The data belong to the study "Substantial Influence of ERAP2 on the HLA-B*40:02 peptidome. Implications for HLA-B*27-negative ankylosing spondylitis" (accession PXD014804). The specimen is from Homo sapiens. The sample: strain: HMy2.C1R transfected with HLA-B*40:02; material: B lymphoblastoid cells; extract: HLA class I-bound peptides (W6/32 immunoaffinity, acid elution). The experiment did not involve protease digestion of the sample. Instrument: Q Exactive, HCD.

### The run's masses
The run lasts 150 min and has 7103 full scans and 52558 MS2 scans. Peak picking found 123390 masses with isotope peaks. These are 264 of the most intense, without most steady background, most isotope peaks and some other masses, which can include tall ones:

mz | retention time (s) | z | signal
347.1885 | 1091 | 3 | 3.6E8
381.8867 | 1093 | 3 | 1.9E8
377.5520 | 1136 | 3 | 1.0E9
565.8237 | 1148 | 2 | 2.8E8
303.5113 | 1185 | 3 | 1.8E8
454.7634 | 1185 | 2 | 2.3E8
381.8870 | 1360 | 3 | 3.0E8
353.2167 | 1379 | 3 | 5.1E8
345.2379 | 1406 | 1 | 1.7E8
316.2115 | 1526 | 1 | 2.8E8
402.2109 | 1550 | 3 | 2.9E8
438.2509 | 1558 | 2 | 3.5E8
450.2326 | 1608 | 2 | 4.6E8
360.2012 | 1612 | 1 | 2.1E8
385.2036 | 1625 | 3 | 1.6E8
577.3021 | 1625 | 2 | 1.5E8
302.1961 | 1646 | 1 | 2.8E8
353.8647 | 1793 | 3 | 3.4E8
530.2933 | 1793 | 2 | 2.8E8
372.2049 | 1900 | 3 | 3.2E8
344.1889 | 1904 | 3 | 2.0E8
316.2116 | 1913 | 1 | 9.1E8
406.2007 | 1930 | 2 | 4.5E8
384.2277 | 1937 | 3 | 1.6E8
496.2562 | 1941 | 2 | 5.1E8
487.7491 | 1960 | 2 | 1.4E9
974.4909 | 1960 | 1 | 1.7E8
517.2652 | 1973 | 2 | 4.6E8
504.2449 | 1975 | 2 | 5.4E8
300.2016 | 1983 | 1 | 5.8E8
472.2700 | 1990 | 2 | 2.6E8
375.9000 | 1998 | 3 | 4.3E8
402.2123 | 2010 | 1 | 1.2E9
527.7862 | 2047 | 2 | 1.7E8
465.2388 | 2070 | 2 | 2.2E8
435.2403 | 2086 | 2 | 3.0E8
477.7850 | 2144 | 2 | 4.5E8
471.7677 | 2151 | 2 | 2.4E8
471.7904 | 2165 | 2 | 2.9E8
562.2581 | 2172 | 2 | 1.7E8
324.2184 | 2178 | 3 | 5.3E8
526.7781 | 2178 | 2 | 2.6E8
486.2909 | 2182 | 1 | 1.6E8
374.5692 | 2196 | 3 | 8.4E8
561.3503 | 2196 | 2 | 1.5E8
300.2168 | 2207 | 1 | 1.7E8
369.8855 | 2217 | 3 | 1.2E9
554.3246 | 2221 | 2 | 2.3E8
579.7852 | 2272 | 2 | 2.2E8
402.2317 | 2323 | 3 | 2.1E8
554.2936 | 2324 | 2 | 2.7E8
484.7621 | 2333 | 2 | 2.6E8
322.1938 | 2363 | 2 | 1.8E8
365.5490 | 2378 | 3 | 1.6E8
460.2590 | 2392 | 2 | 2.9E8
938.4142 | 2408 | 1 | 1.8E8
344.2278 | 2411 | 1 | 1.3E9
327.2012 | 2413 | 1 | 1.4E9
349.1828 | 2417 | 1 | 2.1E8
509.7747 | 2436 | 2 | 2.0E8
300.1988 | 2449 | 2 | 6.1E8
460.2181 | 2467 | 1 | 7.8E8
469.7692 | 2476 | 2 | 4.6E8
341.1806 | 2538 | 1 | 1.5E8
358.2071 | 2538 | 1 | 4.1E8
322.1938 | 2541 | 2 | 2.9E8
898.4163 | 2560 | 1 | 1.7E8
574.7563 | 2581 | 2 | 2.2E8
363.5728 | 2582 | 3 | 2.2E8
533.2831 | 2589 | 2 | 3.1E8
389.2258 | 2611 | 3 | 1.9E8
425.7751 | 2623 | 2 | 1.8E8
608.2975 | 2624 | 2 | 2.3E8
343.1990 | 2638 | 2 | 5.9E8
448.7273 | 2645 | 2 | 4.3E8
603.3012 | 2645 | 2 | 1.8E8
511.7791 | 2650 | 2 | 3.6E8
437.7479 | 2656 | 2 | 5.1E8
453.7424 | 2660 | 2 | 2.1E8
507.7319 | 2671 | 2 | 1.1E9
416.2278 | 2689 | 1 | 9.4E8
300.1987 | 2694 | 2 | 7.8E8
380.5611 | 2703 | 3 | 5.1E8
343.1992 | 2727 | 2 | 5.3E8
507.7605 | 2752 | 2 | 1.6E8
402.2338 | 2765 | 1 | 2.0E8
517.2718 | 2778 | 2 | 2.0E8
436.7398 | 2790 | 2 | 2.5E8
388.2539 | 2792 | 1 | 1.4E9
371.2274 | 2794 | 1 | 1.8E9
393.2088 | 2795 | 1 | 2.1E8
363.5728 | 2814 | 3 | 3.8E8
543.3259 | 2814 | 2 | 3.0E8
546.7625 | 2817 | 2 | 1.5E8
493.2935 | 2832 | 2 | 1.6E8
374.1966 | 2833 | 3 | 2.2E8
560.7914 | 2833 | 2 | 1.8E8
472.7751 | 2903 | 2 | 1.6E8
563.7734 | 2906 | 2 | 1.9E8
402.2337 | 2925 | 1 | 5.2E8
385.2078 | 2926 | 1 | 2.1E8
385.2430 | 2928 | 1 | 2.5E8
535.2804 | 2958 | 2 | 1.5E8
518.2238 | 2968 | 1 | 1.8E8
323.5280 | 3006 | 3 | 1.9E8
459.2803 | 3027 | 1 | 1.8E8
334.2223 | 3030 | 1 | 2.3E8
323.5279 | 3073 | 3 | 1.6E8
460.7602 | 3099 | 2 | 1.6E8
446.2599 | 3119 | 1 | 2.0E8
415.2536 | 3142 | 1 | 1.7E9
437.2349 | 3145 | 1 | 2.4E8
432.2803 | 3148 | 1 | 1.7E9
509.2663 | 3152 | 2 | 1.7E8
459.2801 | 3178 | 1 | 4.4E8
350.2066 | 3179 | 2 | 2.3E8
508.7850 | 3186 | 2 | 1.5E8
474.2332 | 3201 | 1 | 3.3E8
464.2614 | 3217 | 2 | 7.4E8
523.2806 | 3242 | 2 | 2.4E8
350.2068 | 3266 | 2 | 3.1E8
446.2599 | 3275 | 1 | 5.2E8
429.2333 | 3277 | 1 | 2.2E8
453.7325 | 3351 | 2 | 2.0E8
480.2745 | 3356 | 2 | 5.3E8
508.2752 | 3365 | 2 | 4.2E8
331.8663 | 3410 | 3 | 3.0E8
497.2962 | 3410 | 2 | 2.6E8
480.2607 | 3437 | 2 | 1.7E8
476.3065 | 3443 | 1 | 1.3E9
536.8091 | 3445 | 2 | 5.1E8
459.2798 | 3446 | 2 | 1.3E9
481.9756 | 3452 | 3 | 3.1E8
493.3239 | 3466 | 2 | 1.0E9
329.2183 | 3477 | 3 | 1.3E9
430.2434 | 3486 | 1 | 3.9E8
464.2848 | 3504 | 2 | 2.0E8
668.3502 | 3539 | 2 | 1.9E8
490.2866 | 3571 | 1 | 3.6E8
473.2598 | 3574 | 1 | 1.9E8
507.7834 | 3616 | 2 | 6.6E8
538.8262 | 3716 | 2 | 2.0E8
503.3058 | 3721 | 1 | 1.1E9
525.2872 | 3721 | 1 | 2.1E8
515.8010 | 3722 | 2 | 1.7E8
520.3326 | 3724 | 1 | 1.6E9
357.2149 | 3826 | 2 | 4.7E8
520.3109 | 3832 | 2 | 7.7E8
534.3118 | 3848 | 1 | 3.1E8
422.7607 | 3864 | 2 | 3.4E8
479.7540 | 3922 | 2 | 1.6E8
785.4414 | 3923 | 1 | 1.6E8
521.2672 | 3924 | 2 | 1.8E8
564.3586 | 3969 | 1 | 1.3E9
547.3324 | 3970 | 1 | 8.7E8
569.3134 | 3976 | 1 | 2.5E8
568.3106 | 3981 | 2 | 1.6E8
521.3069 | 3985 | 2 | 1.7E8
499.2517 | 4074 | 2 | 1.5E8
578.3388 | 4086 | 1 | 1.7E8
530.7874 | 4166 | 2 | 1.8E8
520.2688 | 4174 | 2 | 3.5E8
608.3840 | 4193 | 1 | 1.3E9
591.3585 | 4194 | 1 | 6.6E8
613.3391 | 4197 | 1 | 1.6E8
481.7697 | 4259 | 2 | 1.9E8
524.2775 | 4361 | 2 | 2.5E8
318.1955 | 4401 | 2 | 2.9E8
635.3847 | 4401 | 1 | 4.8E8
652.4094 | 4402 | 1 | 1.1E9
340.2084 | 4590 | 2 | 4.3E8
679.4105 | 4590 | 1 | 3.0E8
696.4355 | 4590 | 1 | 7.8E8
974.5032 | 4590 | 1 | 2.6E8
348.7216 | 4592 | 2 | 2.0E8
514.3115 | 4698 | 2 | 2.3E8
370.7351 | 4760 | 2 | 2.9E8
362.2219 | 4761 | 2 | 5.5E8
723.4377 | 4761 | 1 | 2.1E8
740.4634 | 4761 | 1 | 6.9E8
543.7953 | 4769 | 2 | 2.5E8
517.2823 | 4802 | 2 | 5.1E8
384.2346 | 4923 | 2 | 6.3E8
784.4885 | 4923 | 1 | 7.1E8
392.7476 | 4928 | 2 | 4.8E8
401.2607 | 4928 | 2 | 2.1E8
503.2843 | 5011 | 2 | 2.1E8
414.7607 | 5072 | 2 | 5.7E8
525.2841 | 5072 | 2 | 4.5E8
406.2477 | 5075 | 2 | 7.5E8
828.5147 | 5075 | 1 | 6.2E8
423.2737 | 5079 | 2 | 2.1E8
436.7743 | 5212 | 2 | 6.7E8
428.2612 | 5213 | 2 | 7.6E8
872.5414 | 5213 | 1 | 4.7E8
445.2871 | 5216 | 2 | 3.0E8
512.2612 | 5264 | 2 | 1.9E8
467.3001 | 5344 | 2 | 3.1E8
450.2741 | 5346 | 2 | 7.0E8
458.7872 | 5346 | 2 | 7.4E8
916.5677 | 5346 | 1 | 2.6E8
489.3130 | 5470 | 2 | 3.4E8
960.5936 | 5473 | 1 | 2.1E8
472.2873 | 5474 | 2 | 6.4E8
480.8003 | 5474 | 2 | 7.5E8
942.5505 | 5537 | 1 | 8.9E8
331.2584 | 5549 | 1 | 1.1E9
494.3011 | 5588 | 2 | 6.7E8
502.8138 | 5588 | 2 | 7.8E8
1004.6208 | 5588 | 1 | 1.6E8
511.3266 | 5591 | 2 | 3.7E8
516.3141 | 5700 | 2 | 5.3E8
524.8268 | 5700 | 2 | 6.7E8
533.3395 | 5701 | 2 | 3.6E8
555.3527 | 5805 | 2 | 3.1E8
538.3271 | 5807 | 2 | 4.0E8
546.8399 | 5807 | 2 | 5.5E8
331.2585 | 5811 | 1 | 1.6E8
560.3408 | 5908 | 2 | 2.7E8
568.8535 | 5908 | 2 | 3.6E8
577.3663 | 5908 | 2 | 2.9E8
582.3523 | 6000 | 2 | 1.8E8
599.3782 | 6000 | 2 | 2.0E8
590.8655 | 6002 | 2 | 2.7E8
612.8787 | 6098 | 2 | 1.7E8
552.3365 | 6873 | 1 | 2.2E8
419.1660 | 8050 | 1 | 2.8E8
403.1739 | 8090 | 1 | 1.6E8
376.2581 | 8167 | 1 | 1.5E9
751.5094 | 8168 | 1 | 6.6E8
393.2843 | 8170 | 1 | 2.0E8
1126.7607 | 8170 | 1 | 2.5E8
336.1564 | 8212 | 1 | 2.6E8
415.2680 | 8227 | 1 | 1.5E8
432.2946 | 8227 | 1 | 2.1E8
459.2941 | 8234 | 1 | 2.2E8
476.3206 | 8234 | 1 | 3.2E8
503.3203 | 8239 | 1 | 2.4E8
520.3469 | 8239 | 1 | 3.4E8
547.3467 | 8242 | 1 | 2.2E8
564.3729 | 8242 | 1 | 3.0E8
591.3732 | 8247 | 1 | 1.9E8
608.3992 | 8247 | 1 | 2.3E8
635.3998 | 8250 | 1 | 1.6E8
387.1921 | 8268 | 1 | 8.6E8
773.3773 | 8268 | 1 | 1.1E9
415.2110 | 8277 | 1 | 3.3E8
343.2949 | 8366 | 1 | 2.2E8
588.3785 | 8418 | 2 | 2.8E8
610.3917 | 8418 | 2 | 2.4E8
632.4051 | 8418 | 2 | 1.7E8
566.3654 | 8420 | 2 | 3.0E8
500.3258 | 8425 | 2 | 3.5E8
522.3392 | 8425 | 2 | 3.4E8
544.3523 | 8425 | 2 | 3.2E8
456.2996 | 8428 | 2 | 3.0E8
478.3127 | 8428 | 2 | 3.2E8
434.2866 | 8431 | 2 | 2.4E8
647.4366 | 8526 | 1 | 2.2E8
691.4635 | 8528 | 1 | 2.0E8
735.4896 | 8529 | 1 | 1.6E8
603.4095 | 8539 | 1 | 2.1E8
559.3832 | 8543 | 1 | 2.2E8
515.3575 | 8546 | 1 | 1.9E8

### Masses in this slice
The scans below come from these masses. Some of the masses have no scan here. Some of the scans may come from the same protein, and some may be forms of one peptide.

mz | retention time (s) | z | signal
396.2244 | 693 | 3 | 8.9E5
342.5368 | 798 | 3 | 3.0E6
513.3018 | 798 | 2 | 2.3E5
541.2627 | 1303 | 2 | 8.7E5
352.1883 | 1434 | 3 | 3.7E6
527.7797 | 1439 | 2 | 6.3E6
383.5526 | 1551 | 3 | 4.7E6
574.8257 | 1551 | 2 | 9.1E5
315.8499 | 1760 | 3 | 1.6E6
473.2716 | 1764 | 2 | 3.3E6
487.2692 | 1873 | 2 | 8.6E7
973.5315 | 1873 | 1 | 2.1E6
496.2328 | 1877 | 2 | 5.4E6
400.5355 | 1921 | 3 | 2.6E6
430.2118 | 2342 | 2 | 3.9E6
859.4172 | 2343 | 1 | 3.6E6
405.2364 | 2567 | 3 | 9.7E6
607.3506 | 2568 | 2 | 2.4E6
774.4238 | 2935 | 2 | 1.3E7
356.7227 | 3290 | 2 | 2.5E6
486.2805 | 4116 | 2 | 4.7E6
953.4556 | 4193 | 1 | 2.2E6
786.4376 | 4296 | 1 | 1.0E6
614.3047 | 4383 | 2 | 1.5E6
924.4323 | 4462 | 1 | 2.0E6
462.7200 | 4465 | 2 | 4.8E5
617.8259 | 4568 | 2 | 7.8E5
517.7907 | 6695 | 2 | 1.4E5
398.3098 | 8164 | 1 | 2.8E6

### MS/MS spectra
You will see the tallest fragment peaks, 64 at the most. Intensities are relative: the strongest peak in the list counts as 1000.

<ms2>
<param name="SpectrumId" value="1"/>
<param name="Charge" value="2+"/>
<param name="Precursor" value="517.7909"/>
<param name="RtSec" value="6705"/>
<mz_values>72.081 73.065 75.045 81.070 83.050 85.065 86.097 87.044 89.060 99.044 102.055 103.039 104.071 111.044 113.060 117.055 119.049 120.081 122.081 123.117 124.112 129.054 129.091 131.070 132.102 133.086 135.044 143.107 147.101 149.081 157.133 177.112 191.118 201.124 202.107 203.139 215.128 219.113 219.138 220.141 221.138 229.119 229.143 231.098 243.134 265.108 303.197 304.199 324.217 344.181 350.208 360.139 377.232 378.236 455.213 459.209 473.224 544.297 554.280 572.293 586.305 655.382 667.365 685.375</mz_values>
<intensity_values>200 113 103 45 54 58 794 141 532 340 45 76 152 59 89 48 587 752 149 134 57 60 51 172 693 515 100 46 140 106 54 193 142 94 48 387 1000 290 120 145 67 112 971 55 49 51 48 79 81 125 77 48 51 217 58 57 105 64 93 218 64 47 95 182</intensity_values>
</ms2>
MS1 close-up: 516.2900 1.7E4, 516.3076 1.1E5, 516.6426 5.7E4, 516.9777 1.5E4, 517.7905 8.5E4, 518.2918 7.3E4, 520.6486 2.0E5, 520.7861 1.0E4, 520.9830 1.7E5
What each peak is: imm. V = 72.081, imm. L/I = 86.097, imm. E = 102.055, imm. F = 120.081, y1 = 132.102, a2 = 201.124, y2 = 203.139, b2 = 229.119, internal TEL = 344.181, y3 = 350.208, internal ETE = 360.139, b4 = 459.209, internal ETEL = 473.224, a5 = 544.297, b5-H2O = 554.280, b5 = 572.293, b6-H2O = 667.365, b6 = 685.375
Assignment: VETELIFAL
Confidence in the match: high, 99%
Source protein: Clathrin heavy chain 1 (CLTC, Q00610)

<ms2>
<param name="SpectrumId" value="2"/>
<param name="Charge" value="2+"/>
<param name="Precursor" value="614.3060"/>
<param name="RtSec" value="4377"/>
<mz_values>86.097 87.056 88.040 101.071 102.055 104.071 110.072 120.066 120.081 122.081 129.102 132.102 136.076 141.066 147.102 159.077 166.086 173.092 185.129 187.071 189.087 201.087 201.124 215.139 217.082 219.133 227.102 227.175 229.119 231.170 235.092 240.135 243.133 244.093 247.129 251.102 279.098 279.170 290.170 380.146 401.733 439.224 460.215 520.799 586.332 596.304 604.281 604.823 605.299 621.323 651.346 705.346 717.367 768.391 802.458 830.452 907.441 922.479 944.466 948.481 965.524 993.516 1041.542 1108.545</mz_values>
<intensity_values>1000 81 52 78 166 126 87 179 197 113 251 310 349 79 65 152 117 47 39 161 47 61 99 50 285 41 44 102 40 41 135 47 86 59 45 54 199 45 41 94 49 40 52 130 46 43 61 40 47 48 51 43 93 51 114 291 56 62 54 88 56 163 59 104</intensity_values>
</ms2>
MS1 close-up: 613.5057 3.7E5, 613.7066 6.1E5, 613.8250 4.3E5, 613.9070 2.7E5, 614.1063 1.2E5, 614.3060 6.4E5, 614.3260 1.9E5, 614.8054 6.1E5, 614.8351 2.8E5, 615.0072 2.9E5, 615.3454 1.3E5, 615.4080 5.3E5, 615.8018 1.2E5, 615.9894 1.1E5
What each peak is: imm. L/I = 86.097, imm. N = 87.056, imm. D = 88.040, y1-H2O = 102.055, y1 = 120.066, imm. F = 120.081, imm. Y = 136.076, a2 = 159.077, b2 = 187.071, y2-H2O = 217.082, internal LI = 227.175, y2 = 235.092, internal EN = 244.093, internal YD-CO = 251.102, internal YD = 279.098, y3-H2O = 380.146, b5 = 604.281, parent-H2O++ = 605.299, b6 = 717.367, a7 = 802.458, b7 = 830.452, a8 = 965.524, b8 = 993.516, y8 = 1041.542, b9 = 1108.545
Assignment: GENFRLIYDT
Confidence in the match: high, 99%
Source protein: Small ribosomal subunit protein eS4, X isoform (RPS4X, P62701)

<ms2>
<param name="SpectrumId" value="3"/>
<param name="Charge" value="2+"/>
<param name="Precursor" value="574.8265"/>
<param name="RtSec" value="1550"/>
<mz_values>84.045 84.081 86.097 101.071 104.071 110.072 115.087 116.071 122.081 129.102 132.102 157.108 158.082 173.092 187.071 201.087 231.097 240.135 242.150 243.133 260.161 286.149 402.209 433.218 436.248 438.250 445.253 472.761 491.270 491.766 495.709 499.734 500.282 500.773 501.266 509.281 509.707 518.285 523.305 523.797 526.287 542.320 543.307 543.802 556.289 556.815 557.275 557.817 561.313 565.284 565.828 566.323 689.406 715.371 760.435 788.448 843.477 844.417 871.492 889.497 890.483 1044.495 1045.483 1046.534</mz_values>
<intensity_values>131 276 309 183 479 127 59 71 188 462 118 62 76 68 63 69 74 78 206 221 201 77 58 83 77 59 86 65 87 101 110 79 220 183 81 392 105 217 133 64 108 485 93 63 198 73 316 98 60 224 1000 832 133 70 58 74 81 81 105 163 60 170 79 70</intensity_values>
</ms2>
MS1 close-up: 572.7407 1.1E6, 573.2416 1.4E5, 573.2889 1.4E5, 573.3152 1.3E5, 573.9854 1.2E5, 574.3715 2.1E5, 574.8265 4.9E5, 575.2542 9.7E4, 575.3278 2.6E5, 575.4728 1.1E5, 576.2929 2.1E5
What each peak is: imm. E-H2O = 84.045, imm. K-NH3 = 84.081, imm. L/I = 86.097, imm. Q = 101.071, y1 = 132.102, y2-H2O = 242.150, y2-NH3 = 243.133, y2 = 260.161, b2 = 286.149, b3 = 433.218, b7-H2O++ = 436.248, b7++ = 445.253, b8-NH3++ = 500.773, b8++ = 509.281, b4-H2O = 543.307, b4 = 561.313, parent-H2O++ = 565.828, parent-NH3++ = 566.323, b5 = 689.406, b6 = 760.435, b7-H2O = 871.492, b7 = 889.497
Assignment: REFKKAEQL
Confidence in the match: high, 99%
Source protein: Amyloid protein-binding protein 2 (APPBP2, Q92624)

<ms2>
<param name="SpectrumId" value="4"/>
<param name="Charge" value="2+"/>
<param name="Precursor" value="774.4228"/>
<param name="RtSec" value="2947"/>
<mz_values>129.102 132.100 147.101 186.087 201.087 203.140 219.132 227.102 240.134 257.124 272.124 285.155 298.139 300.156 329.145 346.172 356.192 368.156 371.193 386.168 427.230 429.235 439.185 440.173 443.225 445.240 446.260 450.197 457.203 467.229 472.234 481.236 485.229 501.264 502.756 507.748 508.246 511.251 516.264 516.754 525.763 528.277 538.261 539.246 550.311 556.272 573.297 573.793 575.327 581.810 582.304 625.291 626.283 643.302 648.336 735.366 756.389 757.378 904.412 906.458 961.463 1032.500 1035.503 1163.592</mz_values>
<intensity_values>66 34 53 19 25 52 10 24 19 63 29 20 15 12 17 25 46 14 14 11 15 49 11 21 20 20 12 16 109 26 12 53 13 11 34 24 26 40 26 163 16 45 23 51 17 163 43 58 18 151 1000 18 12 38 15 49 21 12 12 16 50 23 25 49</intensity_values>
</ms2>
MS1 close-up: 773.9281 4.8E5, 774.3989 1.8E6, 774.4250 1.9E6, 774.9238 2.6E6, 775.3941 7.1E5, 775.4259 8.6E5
What each peak is: no ion series assigned
Assignment: no confident match

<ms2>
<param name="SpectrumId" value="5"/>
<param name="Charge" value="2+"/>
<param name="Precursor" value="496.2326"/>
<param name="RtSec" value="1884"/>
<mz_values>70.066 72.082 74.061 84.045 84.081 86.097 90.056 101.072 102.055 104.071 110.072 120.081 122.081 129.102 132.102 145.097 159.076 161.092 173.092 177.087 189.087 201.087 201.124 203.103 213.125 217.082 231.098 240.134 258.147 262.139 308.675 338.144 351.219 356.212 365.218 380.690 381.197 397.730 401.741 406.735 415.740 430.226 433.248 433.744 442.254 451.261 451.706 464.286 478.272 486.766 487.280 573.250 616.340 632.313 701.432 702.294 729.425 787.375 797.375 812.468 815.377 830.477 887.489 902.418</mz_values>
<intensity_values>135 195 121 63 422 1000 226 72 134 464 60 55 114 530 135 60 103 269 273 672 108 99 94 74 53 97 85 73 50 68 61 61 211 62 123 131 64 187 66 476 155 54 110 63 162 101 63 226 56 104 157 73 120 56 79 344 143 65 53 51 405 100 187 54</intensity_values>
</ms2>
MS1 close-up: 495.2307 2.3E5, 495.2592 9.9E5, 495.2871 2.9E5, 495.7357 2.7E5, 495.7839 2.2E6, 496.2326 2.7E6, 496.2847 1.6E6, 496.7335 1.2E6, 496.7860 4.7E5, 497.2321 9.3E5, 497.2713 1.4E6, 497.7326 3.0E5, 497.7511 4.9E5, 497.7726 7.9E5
What each peak is: imm. E-H2O = 84.045, imm. K-NH3 = 84.081, imm. L/I = 86.097, y1 = 90.056, imm. E = 102.055, y2-H2O = 159.076, y2 = 177.087, b2-H2O = 240.134, b2 = 258.147, b8++ = 451.706, b5 = 573.250, b6 = 702.294, b7-H2O = 797.375, b7 = 815.377, b8 = 902.418
Assignment: KEAEDELSA
Confidence in the match: high, 99%
Source protein: Lon protease homolog, mitochondrial (LONP1, P36776)

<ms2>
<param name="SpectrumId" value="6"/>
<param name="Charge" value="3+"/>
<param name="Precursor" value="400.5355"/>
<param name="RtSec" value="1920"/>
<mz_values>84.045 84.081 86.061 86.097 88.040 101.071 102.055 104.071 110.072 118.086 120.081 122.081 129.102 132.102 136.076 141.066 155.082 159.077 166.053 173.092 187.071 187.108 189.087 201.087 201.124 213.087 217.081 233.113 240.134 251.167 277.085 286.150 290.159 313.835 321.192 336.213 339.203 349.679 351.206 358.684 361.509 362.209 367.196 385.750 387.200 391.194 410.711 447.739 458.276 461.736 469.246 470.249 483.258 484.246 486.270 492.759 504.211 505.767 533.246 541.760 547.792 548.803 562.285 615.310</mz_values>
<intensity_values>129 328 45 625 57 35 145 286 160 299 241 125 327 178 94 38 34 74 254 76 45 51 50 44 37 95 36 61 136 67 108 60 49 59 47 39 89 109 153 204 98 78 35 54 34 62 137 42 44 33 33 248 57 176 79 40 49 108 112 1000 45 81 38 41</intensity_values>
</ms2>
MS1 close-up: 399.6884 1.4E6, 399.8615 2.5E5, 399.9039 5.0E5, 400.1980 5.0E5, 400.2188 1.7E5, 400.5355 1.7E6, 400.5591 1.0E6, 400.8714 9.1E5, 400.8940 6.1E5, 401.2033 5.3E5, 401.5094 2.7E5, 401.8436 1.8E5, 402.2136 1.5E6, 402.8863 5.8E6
What each peak is: imm. E-H2O = 84.045, imm. D = 88.040, imm. E = 102.055, imm. H = 110.072, y1 = 118.086, imm. F = 120.081, y2 = 233.113, b2 = 286.150, b4++ = 290.159, b6-NH3++ = 358.684, b6++ = 367.196, b7++ = 410.711, b8++ = 484.246, internal PGSFD = 504.211, b9-NH3++ = 533.246, b9++ = 541.760, b4-NH3 = 562.285
Assignment: RERHPGSFDV
Confidence in the match: high, 99%
Source protein: Small ribosomal subunit protein eS4, X isoform (RPS4X, P62701) (or a close relative)

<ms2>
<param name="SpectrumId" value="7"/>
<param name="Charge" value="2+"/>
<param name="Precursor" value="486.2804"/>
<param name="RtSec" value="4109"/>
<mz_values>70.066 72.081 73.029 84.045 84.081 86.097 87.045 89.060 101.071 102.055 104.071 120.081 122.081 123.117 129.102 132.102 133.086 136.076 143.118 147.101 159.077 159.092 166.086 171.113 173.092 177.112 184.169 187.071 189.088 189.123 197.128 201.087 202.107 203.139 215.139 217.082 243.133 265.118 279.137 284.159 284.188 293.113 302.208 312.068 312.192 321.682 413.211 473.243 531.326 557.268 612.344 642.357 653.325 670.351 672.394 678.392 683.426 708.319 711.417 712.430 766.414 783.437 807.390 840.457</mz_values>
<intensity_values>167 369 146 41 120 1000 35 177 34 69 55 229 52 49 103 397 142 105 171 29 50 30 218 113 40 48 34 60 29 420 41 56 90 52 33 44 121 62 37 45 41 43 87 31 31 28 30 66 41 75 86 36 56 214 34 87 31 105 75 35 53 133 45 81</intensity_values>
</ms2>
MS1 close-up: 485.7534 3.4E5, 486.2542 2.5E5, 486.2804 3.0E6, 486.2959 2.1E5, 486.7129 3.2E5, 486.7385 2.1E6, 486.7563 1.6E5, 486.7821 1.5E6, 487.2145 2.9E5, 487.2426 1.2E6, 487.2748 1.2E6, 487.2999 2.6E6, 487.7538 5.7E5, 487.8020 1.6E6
What each peak is: imm. Q-NH3 = 84.045, imm. K-NH3 = 84.081, imm. L/I = 86.097, imm. Q = 101.071, y1 = 132.102, y2-H2O = 171.113, y2 = 189.123, b5++ = 279.137, y3 = 302.208, b5 = 557.268, a6 = 642.357, b6-NH3 = 653.325, b6 = 670.351, b7-NH3 = 766.414, b7 = 783.437, b8 = 840.457
Assignment: KDAQNLIGI
Confidence in the match: medium, 65%
Alternatives: KENQGILGL (very low, 15%)

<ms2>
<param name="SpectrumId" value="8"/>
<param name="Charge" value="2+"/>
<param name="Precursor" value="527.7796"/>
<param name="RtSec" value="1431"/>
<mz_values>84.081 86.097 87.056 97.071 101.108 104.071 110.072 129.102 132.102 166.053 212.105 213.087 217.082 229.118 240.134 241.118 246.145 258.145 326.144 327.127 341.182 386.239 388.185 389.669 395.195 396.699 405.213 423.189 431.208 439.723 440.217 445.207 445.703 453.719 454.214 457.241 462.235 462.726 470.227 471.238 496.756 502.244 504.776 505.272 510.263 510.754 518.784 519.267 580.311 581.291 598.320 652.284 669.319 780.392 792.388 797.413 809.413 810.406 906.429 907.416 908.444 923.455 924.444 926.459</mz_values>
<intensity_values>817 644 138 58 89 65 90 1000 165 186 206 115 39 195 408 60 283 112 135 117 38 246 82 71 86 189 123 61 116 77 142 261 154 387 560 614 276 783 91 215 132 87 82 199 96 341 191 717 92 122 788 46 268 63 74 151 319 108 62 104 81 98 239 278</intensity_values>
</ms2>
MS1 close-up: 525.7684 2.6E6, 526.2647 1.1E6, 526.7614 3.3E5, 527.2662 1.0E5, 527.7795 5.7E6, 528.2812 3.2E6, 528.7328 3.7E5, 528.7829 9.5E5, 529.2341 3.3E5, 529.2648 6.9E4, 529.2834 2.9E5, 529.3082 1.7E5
What each peak is: imm. K-NH3 = 84.081, imm. L/I = 86.097, imm. N = 87.056, a1 = 101.108, y1 = 132.102, internal PD = 213.087, y2-NH3 = 229.118, b2-H2O = 240.134, b2-NH3 = 241.118, y2 = 246.145, b2 = 258.145, internal PNN = 326.144, internal DPN = 327.127, internal KPD = 341.182, b3 = 386.239, b7-NH3++ = 396.699, b7++ = 405.213, y4-NH3 = 440.217, b8-NH3++ = 453.719, y4 = 457.241, b8++ = 462.235, internal EKPD = 470.227, parent-NH3++ = 519.267, b5-H2O = 580.311, b5-NH3 = 581.291, b5 = 598.320, y6 = 669.319, y7-NH3 = 780.392, b7-NH3 = 792.388, y7 = 797.413, b7 = 809.413, b8-NH3 = 906.429, y8-H2O = 908.444, b8 = 923.455, y8 = 926.459
Assignment: KEKPDPNNL
Confidence in the match: high, 99%
Source protein: Branched-chain-amino-acid aminotransferase, cytosolic (BCAT1, P54687)

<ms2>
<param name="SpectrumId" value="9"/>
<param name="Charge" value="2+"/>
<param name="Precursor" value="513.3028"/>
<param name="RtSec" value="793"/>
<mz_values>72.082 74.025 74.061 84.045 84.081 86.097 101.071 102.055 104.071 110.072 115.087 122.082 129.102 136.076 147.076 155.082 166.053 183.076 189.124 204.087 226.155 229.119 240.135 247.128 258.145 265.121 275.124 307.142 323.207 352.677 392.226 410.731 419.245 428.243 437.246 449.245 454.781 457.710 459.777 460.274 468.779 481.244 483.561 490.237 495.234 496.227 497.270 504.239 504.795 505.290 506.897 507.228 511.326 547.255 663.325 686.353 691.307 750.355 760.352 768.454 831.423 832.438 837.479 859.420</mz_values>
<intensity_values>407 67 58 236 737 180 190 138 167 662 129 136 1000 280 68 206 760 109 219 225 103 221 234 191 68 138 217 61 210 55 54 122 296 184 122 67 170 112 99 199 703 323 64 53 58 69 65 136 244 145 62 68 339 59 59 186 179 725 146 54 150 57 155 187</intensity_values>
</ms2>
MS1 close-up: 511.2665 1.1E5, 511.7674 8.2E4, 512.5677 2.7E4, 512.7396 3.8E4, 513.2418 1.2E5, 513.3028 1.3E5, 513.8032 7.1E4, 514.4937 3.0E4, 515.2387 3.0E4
What each peak is: imm. V = 72.082, imm. E-H2O = 84.045, imm. K-NH3 = 84.081, imm. E = 102.055, y2 = 189.124, b2-H2O = 240.135, b2 = 258.145, internal PPK = 323.207, b7-NH3++ = 410.731, b7++ = 419.245, b8-H2O++ = 459.777, b8++ = 468.779, b4-H2O = 497.270, parent-NH3++ = 504.795, y5 = 511.326, y7 = 768.454, b7 = 837.479
Assignment: KEKEPPKVA
Confidence in the match: fairly high, 90%
Source protein: Serine/threonine-protein phosphatase 2A 56 kDa regulatory subunit delta isoform (PPP2R5D, Q14738)

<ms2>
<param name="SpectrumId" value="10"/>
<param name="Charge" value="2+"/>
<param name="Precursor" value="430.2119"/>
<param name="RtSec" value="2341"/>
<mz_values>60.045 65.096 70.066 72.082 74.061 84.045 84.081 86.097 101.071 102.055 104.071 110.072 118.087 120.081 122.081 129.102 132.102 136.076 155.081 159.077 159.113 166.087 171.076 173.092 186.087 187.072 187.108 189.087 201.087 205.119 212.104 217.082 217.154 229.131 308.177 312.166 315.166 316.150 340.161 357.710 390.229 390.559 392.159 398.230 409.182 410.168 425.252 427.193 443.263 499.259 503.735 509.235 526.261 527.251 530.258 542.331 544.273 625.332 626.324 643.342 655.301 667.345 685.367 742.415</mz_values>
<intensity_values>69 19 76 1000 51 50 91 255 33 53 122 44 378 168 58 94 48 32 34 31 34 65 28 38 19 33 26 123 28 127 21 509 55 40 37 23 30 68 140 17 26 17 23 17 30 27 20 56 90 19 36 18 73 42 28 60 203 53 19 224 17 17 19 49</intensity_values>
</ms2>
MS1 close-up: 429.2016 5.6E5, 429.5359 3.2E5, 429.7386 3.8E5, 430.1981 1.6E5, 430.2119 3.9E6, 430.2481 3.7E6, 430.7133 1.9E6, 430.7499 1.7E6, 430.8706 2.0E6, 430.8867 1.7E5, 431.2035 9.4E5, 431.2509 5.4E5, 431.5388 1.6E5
What each peak is: a1 = 60.045, imm. P = 70.066, imm. V = 72.082, imm. E-H2O = 84.045, imm. Q = 101.071, imm. E = 102.055, y1 = 118.087, internal PG = 155.081, internal GQ = 186.087, y2-H2O = 187.108, a2 = 189.087, y2 = 205.119, internal PGG = 212.104, b2 = 217.082, y3-H2O = 315.166, b3 = 316.150, internal PGGQ = 340.161, internal PGGQS = 427.193, b6-H2O = 509.235, y6-H2O = 526.261, b6 = 527.251, y6 = 544.273, y7-H2O = 625.332, y7 = 643.342, b7 = 655.301
Assignment: SEVPGGQSV
Confidence in the match: high, 99%
Source protein: Protein FAM13B (FAM13B, Q9NYF5)

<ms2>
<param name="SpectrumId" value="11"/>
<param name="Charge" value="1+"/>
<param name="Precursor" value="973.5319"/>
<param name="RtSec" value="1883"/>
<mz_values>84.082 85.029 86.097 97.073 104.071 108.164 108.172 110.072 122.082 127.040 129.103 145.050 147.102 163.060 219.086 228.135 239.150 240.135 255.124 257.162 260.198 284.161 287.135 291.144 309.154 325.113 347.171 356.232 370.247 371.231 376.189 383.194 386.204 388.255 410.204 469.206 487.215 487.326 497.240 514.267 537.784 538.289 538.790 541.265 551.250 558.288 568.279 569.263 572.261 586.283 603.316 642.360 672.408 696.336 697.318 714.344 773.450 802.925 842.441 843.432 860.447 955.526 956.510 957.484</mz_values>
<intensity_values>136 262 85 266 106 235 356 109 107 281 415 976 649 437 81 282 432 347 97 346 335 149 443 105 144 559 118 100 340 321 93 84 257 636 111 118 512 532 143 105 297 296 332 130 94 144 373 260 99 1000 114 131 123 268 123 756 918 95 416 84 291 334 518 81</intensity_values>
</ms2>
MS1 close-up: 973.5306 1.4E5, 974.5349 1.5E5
What each peak is: imm. K-NH3 = 84.082, imm. L/I = 86.097, y2 = 260.198, internal TGQ = 287.135, internal VQK = 356.232, y3-H2O = 370.247, internal TGQV = 386.204, y3 = 388.255, b5-H2O = 469.206, b5 = 487.215, y4 = 487.326, a6 = 558.288, b6-H2O = 568.279, b6-NH3 = 569.263, b6 = 586.283, y6 = 672.408, b7-H2O = 696.336, b7-NH3 = 697.318, b7 = 714.344, y7 = 773.450, b8 = 842.441, parent-H2O = 955.526, parent-NH3 = 956.510
Assignment: AETGQVQKI
Confidence in the match: high, 99%
Source protein: Clathrin heavy chain 1 (CLTC, Q00610)

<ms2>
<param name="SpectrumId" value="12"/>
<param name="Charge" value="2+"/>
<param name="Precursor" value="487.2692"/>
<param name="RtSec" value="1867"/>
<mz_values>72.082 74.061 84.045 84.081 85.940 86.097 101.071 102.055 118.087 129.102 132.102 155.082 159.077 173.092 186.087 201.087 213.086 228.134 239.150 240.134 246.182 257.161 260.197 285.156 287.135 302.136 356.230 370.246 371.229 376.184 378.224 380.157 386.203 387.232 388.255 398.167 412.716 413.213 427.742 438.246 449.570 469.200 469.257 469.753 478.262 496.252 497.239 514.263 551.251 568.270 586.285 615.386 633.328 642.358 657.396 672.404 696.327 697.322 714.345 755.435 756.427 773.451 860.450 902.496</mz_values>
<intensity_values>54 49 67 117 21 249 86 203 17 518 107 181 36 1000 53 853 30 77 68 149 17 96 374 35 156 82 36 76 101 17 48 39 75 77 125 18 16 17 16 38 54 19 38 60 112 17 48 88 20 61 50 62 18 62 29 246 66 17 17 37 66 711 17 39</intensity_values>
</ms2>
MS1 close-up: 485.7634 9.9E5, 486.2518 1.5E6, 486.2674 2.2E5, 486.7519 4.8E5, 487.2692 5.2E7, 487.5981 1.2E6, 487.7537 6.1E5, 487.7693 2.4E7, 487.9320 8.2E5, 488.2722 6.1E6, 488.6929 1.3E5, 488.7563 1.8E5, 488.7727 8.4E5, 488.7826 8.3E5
The same neutral mass as scan 11, at another charge and at about the same time. Shared peaks include scan 11's b6, b7, y2, y3, y6 and y7.
What each peak is: imm. V = 72.082, imm. T = 74.061, imm. E-H2O = 84.045, imm. K-NH3 = 84.081, imm. L/I = 86.097, imm. Q = 101.071, imm. E = 102.055, y1 = 132.102, internal TG = 159.077, a2 = 173.092, internal GQ = 186.087, b2 = 201.087, internal QV = 228.134, internal QK = 257.161, y2 = 260.197, internal GQV = 285.156, internal TGQ = 287.135, b3 = 302.136, internal VQK = 356.230, y3-H2O = 370.246, y3-NH3 = 371.229, y7-H2O++ = 378.224, internal TGQV = 386.203, y7++ = 387.232, y3 = 388.255, b8-H2O++ = 412.716, b8-NH3++ = 413.213, b5-H2O = 469.200, parent-H2O++ = 478.262, b6-H2O = 568.270, b6 = 586.285, y5 = 615.386, y6 = 672.404, b7-H2O = 696.327, b7-NH3 = 697.322, b7 = 714.345, y7-H2O = 755.435, y7-NH3 = 756.427, y7 = 773.451, y8 = 902.496
Assignment: AETGQVQKI
Confidence in the match: high, 99%
Source protein: Clathrin heavy chain 1 (CLTC, Q00610)

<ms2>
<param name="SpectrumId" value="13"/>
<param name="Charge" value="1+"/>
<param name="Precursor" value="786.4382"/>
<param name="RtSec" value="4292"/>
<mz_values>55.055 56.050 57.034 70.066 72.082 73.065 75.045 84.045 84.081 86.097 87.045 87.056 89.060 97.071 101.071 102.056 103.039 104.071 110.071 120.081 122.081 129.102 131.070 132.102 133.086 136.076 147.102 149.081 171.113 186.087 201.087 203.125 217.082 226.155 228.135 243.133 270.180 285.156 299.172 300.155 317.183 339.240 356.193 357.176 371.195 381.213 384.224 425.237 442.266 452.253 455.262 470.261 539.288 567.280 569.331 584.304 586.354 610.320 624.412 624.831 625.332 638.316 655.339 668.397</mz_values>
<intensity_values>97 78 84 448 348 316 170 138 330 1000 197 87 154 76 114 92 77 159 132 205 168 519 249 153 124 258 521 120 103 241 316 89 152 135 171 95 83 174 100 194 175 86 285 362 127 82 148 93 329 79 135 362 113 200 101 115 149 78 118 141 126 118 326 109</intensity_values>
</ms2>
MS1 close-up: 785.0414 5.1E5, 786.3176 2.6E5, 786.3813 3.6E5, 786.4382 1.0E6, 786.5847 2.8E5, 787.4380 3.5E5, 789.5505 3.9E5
What each peak is: imm. V = 72.082, imm. E-H2O = 84.045, imm. L/I = 86.097, imm. N = 87.056, imm. E = 102.056, y1 = 132.102, b2 = 201.087, internal VGL = 270.180, internal GLN = 285.156, y3-H2O = 299.172, b3 = 300.155, y3 = 317.183, internal GLNA = 356.193, b4 = 357.176, internal VGLN = 384.224, a5 = 442.266, b5-H2O = 452.253, b5 = 470.261, b6-NH3 = 567.280, y6-NH3 = 569.331, b6 = 584.304, y6 = 586.354, b7-NH3 = 638.316, b7 = 655.339
Assignment: AEVGLNAL
Confidence in the match: high, 98%
Source protein: DNA-dependent protein kinase catalytic subunit (PRKDC, P78527)

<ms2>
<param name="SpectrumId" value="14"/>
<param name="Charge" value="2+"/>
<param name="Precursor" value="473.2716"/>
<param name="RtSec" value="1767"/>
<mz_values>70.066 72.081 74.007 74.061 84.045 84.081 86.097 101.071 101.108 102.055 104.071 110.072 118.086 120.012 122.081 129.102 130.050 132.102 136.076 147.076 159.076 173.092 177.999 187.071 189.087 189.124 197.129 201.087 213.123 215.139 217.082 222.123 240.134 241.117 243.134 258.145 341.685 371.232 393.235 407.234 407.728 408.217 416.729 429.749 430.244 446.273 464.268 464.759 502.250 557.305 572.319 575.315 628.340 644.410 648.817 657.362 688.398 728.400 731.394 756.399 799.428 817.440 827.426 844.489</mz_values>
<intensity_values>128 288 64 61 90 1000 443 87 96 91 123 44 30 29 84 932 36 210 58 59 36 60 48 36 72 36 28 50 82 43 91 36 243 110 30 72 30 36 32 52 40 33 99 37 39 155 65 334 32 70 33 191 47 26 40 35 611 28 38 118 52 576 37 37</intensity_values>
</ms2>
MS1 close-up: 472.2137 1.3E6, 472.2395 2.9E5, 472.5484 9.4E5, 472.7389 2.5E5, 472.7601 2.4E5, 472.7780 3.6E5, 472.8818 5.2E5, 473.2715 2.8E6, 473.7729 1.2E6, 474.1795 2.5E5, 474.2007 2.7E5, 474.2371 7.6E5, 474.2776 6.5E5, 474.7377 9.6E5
What each peak is: imm. E-H2O = 84.045, imm. K-NH3 = 84.081, imm. L/I = 86.097, a1 = 101.108, imm. E = 102.055, y1 = 132.102, internal ES-CO = 189.087, internal EL-CO = 215.139, internal ES = 217.082, b2-H2O = 240.134, b2-NH3 = 241.117, internal EL = 243.134, b2 = 258.145, b3 = 371.232, b7++ = 407.728, y4 = 446.273, parent-H2O++ = 464.268, parent-NH3++ = 464.759, y5-H2O = 557.305, y5 = 575.315, y6 = 688.398, y7-H2O = 799.428, y7 = 817.440
Assignment: KELESRAL
Confidence in the match: high, 99%
Source protein: Cell division cycle and apoptosis regulator protein 1 (CCAR1, Q8IX12)

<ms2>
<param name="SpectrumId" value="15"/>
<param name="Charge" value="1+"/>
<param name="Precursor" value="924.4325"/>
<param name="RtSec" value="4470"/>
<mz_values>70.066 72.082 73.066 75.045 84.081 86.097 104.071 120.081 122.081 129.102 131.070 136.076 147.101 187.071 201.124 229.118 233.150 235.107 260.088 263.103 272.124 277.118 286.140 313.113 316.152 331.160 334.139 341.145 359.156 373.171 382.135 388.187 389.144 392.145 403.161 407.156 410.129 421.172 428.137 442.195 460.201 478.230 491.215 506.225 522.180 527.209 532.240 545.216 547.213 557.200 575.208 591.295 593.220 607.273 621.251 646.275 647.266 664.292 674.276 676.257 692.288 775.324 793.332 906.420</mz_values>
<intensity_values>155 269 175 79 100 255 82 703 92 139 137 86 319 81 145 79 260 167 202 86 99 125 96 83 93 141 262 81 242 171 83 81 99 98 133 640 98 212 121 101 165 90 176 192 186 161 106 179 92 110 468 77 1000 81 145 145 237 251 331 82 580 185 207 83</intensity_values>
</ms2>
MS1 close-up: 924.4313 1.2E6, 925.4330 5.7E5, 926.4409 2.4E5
What each peak is: imm. V = 72.082, imm. L/I = 86.097, imm. F = 120.081, b2 = 187.071, internal VT = 201.124, y2 = 233.150, internal FS = 235.107, internal SGD = 260.088, internal DF = 263.103, internal GDV = 272.124, internal DVT = 316.152, b3 = 334.139, internal SGDV = 359.156, internal GDVT = 373.171, b4-H2O = 403.161, internal DFSG = 407.156, b4 = 421.172, b6-H2O = 575.208, y6 = 591.295, b6 = 593.220, a7 = 664.292, b7-H2O = 674.276, b7 = 692.288, b8-H2O = 775.324, b8 = 793.332, parent-H2O = 906.420
Assignment: ADFSGDVTL
Confidence in the match: high, 99%
Source protein: Sortilin-related receptor (SORL1, Q92673)

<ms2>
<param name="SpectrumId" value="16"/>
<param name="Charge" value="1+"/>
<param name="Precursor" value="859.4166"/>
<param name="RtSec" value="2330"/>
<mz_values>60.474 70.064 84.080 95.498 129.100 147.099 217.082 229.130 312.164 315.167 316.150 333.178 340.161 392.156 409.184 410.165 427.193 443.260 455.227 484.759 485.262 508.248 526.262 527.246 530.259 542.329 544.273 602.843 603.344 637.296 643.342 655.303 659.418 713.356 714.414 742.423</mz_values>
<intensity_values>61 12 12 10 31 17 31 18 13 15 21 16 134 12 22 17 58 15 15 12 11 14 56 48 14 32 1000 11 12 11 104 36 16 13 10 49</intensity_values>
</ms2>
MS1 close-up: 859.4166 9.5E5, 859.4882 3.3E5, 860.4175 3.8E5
Same neutral mass as scan 10, at another charge and at about the same time. Shared peaks include scan 10's b2, b3, b6, b7, y6 and y7.
What each peak is: imm. P = 70.064, b2 = 217.082, y3-H2O = 315.167, b3 = 316.150, y3 = 333.178, internal PGGQ = 340.161, internal PGGQS = 427.193, y6-H2O = 526.262, b6 = 527.246, y6 = 544.273, b7-H2O = 637.296, y7 = 643.342, b7 = 655.303
Assignment: SEVPGGQSV
Confidence in the match: medium, 70%
Alternatives: SEVPNGKE (very low, 25%)
Source protein: Protein FAM13B (FAM13B, Q9NYF5), if the peptide is right

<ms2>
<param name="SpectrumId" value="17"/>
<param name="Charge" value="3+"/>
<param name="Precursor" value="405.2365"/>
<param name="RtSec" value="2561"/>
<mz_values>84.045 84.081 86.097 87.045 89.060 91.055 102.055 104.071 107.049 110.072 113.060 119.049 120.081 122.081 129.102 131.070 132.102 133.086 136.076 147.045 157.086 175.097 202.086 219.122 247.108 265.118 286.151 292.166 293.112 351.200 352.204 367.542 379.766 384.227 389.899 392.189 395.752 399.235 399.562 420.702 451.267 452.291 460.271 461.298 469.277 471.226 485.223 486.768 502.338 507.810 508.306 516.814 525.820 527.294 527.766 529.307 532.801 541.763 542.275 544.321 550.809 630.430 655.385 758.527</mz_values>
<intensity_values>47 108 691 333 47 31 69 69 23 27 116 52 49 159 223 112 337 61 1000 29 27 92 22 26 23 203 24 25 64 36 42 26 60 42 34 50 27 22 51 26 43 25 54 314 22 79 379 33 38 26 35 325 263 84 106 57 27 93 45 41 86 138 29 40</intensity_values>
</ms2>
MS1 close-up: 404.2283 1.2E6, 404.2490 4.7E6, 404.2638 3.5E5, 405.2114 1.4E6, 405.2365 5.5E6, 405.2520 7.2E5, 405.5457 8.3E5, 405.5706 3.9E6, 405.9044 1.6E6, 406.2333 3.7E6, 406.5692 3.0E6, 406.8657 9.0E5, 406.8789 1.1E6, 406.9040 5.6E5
What each peak is: imm. E-H2O = 84.045, imm. K-NH3 = 84.081, imm. L/I = 86.097, imm. E = 102.055, y1 = 132.102, imm. Y = 136.076, a2 = 265.118, internal YK = 292.166, b2 = 293.112, y6++ = 379.766, parent-H2O+++ = 399.235, parent-NH3+++ = 399.562, y7-H2O++ = 452.291, y7++ = 461.298, y4 = 502.338, y8-H2O++ = 516.814, y8++ = 525.820, b8-H2O++ = 532.801, y5 = 630.430, y6 = 758.527
Assignment: YEYKKRLTL
Confidence in the match: high, 99%
Source protein: U3 small nucleolar ribonucleoprotein protein MPP10 (MPHOSPH10, O00566)

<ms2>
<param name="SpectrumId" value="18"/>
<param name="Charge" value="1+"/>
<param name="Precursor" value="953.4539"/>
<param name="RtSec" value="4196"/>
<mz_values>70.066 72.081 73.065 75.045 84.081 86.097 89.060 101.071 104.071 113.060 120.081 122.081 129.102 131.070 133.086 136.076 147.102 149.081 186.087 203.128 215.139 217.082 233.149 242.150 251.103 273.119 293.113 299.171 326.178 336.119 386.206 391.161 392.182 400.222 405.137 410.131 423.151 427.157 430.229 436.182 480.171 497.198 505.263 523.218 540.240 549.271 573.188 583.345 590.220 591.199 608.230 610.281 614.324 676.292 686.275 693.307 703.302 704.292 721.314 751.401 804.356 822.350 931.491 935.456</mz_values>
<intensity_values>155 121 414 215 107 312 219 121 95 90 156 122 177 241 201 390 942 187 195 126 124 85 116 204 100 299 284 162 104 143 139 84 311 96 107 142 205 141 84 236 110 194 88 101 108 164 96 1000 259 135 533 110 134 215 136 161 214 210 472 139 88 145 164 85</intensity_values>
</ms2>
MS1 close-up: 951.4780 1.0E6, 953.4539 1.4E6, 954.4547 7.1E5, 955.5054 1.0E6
What each peak is: imm. L/I = 86.097, imm. Q = 101.071, imm. Y = 136.076, y2-H2O = 215.139, y2 = 233.149, internal SGQ = 273.119, internal GQI = 299.171, b3 = 336.119, internal SGQI = 386.206, b4-H2O = 405.137, b4 = 423.151, internal YSGQ = 436.182, b5 = 480.171, b6-H2O = 590.220, b6-NH3 = 591.199, b6 = 608.230, b7-H2O = 703.302, b7-NH3 = 704.292, b7 = 721.314, b8-H2O = 804.356, parent-H2O = 935.456
Assignment: GDYSGQITL
Confidence in the match: fairly high, 95%
Source protein: WD repeat and FYVE domain-containing protein 1 (WDFY1, Q8IWB7)

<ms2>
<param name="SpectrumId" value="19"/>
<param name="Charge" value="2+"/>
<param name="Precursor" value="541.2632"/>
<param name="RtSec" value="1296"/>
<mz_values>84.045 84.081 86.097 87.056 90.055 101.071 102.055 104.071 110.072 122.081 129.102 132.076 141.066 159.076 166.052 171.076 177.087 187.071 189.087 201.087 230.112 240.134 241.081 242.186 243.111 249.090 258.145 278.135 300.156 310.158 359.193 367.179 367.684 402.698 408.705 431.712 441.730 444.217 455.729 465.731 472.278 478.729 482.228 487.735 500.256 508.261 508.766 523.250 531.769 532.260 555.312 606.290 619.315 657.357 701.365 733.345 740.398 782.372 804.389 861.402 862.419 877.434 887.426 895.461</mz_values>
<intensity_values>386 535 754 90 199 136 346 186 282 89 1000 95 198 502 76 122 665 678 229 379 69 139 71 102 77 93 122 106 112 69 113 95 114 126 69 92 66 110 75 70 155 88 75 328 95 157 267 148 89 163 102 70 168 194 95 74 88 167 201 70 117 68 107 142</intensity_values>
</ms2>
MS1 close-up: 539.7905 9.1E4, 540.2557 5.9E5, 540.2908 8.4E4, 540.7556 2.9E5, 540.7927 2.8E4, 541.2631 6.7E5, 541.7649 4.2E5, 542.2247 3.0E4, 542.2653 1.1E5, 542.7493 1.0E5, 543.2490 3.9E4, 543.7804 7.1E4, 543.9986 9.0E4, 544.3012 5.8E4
What each peak is: imm. E-H2O = 84.045, imm. K-NH3 = 84.081, imm. L/I = 86.097, y1 = 90.055, imm. Q = 101.071, imm. E = 102.055, a2 = 159.076, y2 = 177.087, b2 = 187.071, y3 = 278.135, b3 = 300.156, b7++ = 402.698, b8-H2O++ = 444.217, internal ELKT = 472.278, b9-H2O++ = 487.735, parent-H2O++ = 532.260, b6 = 657.357, b7-CH4SO = 740.398, y7 = 782.372, b7 = 804.389, b8-H2O = 887.426, y8 = 895.461
Assignment: GELKTQM[Oxidation]TSA
Confidence in the match: high, 99%
Source protein: DNA-dependent protein kinase catalytic subunit (PRKDC, P78527)

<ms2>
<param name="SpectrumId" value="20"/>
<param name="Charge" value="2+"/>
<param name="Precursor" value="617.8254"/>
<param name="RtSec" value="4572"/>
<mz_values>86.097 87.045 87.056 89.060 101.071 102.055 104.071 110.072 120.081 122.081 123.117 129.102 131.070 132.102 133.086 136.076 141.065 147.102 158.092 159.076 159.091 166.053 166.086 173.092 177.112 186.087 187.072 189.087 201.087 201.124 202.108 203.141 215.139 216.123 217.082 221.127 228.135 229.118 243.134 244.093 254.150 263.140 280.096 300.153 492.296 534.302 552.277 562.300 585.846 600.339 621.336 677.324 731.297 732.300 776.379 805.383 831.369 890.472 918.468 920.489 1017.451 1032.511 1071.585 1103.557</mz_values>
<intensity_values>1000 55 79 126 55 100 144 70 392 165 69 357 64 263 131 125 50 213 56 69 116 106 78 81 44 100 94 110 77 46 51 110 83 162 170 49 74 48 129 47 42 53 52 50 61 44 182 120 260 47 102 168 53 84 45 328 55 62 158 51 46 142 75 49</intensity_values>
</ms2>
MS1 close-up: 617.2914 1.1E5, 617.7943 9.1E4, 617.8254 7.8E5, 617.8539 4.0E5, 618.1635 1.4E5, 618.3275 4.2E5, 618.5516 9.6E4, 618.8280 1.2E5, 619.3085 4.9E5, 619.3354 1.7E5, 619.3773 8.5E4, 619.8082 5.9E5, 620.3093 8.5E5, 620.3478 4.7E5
What each peak is: imm. L/I = 86.097, imm. N = 87.056, imm. Q = 101.071, imm. E = 102.055, y1 = 132.102, imm. Y = 136.076, y2 = 203.141, y3-NH3 = 300.153, a4 = 534.302, b9++ = 552.277, b4 = 562.300, b5 = 677.324, b6 = 805.383, a7 = 890.472, b7 = 918.468, b8 = 1032.511, b9 = 1103.557
Assignment: REYLDQLNAL
Confidence in the match: high, 99%
Source protein: Coiled-coil domain-containing protein 88B (CCDC88B, A6NC98)

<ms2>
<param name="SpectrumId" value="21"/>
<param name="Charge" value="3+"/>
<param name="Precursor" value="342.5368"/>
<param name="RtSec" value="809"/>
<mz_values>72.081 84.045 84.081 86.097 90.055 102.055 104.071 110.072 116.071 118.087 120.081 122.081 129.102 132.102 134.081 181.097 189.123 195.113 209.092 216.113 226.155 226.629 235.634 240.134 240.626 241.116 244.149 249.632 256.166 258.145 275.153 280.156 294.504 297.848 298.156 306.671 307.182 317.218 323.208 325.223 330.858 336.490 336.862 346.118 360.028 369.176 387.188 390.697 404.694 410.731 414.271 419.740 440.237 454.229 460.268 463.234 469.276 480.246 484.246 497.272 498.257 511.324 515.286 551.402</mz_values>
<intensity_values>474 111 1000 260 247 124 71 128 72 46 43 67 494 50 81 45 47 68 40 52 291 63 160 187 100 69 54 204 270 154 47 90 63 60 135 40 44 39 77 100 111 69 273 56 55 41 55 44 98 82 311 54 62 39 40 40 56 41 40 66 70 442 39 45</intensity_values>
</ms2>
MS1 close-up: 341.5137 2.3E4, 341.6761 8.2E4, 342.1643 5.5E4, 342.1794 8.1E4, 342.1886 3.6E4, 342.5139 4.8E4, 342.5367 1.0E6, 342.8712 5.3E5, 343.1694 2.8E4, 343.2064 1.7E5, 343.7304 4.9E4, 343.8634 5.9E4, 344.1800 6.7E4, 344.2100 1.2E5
Same neutral mass as scan 9, in a different charge state and at about the same time. Shared peaks include scan 9's b2, y2 and y5.
What each peak is: imm. V = 72.081, imm. E-H2O = 84.045, imm. K-NH3 = 84.081, y1 = 90.055, imm. E = 102.055, y2 = 189.123, b2-H2O = 240.134, b2-NH3 = 241.116, b4-NH3++ = 249.632, y5++ = 256.166, b2 = 258.145, b5-NH3++ = 298.156, b5++ = 306.671, y3 = 317.218, internal PPK = 323.208, internal PKV = 325.223, parent-NH3+++ = 336.862, internal EKE-H2O = 369.176, internal EKE = 387.188, b7-NH3++ = 410.731, y4 = 414.271, b8-NH3++ = 460.268, b4-H2O = 497.272, b4-NH3 = 498.257, y5 = 511.324, b4 = 515.286
Assignment: KEKEPPKVA
Confidence in the match: high, 99%
Source protein: Serine/threonine-protein phosphatase 2A 56 kDa regulatory subunit delta isoform (PPP2R5D, Q14738)

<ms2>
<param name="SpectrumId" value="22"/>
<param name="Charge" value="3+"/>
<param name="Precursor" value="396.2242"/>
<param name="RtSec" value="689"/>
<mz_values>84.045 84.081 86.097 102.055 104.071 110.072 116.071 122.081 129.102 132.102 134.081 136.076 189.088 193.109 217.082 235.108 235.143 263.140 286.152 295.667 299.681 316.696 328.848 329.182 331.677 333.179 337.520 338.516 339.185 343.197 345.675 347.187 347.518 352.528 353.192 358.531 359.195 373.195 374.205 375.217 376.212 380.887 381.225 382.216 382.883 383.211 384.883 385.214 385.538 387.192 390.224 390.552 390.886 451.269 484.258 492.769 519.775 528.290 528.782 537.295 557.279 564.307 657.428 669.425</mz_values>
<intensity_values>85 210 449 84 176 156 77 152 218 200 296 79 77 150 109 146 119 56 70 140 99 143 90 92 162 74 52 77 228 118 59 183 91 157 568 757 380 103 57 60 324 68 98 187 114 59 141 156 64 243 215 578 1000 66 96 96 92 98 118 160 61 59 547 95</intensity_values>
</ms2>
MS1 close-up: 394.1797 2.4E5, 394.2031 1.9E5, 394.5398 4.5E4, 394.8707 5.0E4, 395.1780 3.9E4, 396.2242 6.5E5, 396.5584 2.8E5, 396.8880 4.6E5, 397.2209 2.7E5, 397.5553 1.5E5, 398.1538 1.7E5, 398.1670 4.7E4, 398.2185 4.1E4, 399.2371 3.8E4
What each peak is: imm. E-H2O = 84.045, imm. K-NH3 = 84.081, imm. L/I = 86.097, imm. E = 102.055, y1 = 132.102, b2 = 286.152, b4++ = 299.681, parent-H2O+++ = 390.224, parent-NH3+++ = 390.552, y7++ = 451.269, b7-NH3++ = 484.258, b7++ = 492.769, b8-NH3++ = 519.775, b8++ = 528.290
Assignment: RERREKEAL
Confidence in the match: medium, 75%
Source protein: Coiled-coil domain-containing protein 88B (CCDC88B, A6NC98), if the peptide is right

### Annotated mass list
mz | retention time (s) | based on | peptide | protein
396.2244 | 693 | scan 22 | RERREKEAL (uncertain) | CCDC88B, if the peptide is right
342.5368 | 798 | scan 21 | KEKEPPKVA | PPP2R5D
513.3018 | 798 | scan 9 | KEKEPPKVA | PPP2R5D
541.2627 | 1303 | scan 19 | GELKTQM[Oxidation]TSA | PRKDC
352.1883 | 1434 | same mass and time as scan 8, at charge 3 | KEKPDPNNL | BCAT1
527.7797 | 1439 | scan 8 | KEKPDPNNL | BCAT1
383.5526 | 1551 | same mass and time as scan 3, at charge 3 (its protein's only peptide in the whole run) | REFKKAEQL | APPBP2 (rests on one peptide)
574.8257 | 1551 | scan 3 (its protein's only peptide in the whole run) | REFKKAEQL | APPBP2 (rests on one peptide)
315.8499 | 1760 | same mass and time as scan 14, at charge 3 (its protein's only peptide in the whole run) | KELESRAL | CCAR1 (rests on one peptide)
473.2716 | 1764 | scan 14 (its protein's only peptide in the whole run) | KELESRAL | CCAR1 (rests on one peptide)
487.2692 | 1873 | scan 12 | AETGQVQKI | CLTC
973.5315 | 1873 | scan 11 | AETGQVQKI | CLTC
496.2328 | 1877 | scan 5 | KEAEDELSA | LONP1
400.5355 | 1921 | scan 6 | RERHPGSFDV | RPS4X (or a close relative)
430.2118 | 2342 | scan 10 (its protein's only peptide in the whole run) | SEVPGGQSV | FAM13B (rests on one peptide)
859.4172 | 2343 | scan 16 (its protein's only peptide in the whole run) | SEVPGGQSV (uncertain) | FAM13B, if the peptide is right (rests on one peptide)
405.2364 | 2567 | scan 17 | YEYKKRLTL | MPHOSPH10
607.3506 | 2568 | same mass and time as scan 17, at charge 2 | YEYKKRLTL | MPHOSPH10
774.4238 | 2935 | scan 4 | no label | -
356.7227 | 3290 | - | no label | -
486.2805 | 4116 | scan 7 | KDAQNLIGI (uncertain) | -
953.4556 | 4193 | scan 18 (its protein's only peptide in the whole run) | GDYSGQITL | WDFY1 (rests on one peptide)
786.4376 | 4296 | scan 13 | AEVGLNAL | PRKDC
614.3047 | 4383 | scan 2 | GENFRLIYDT | RPS4X
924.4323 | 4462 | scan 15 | ADFSGDVTL | SORL1
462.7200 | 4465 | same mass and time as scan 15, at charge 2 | ADFSGDVTL | SORL1
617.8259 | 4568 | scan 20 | REYLDQLNAL | CCDC88B
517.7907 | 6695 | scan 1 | VETELIFAL | CLTC
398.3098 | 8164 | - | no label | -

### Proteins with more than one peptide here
- Scans 1, 11 and 12: 2 peptides of Clathrin heavy chain 1 (CLTC, Q00610). These scans cover residues 493-501 and 1169-1177 of its 1675 residues.
- Scans 2 and 6: 2 peptides of Small ribosomal subunit protein eS4, X isoform (RPS4X, P62701). These scans cover residues 96-105 and 198-207 of its 263 residues. 1 of the peptides could also come from a close relative.
- Scans 13 and 19: 2 peptides of DNA-dependent protein kinase catalytic subunit (PRKDC, P78527). These scans cover residues 202-211 and 766-773 of its 4128 residues.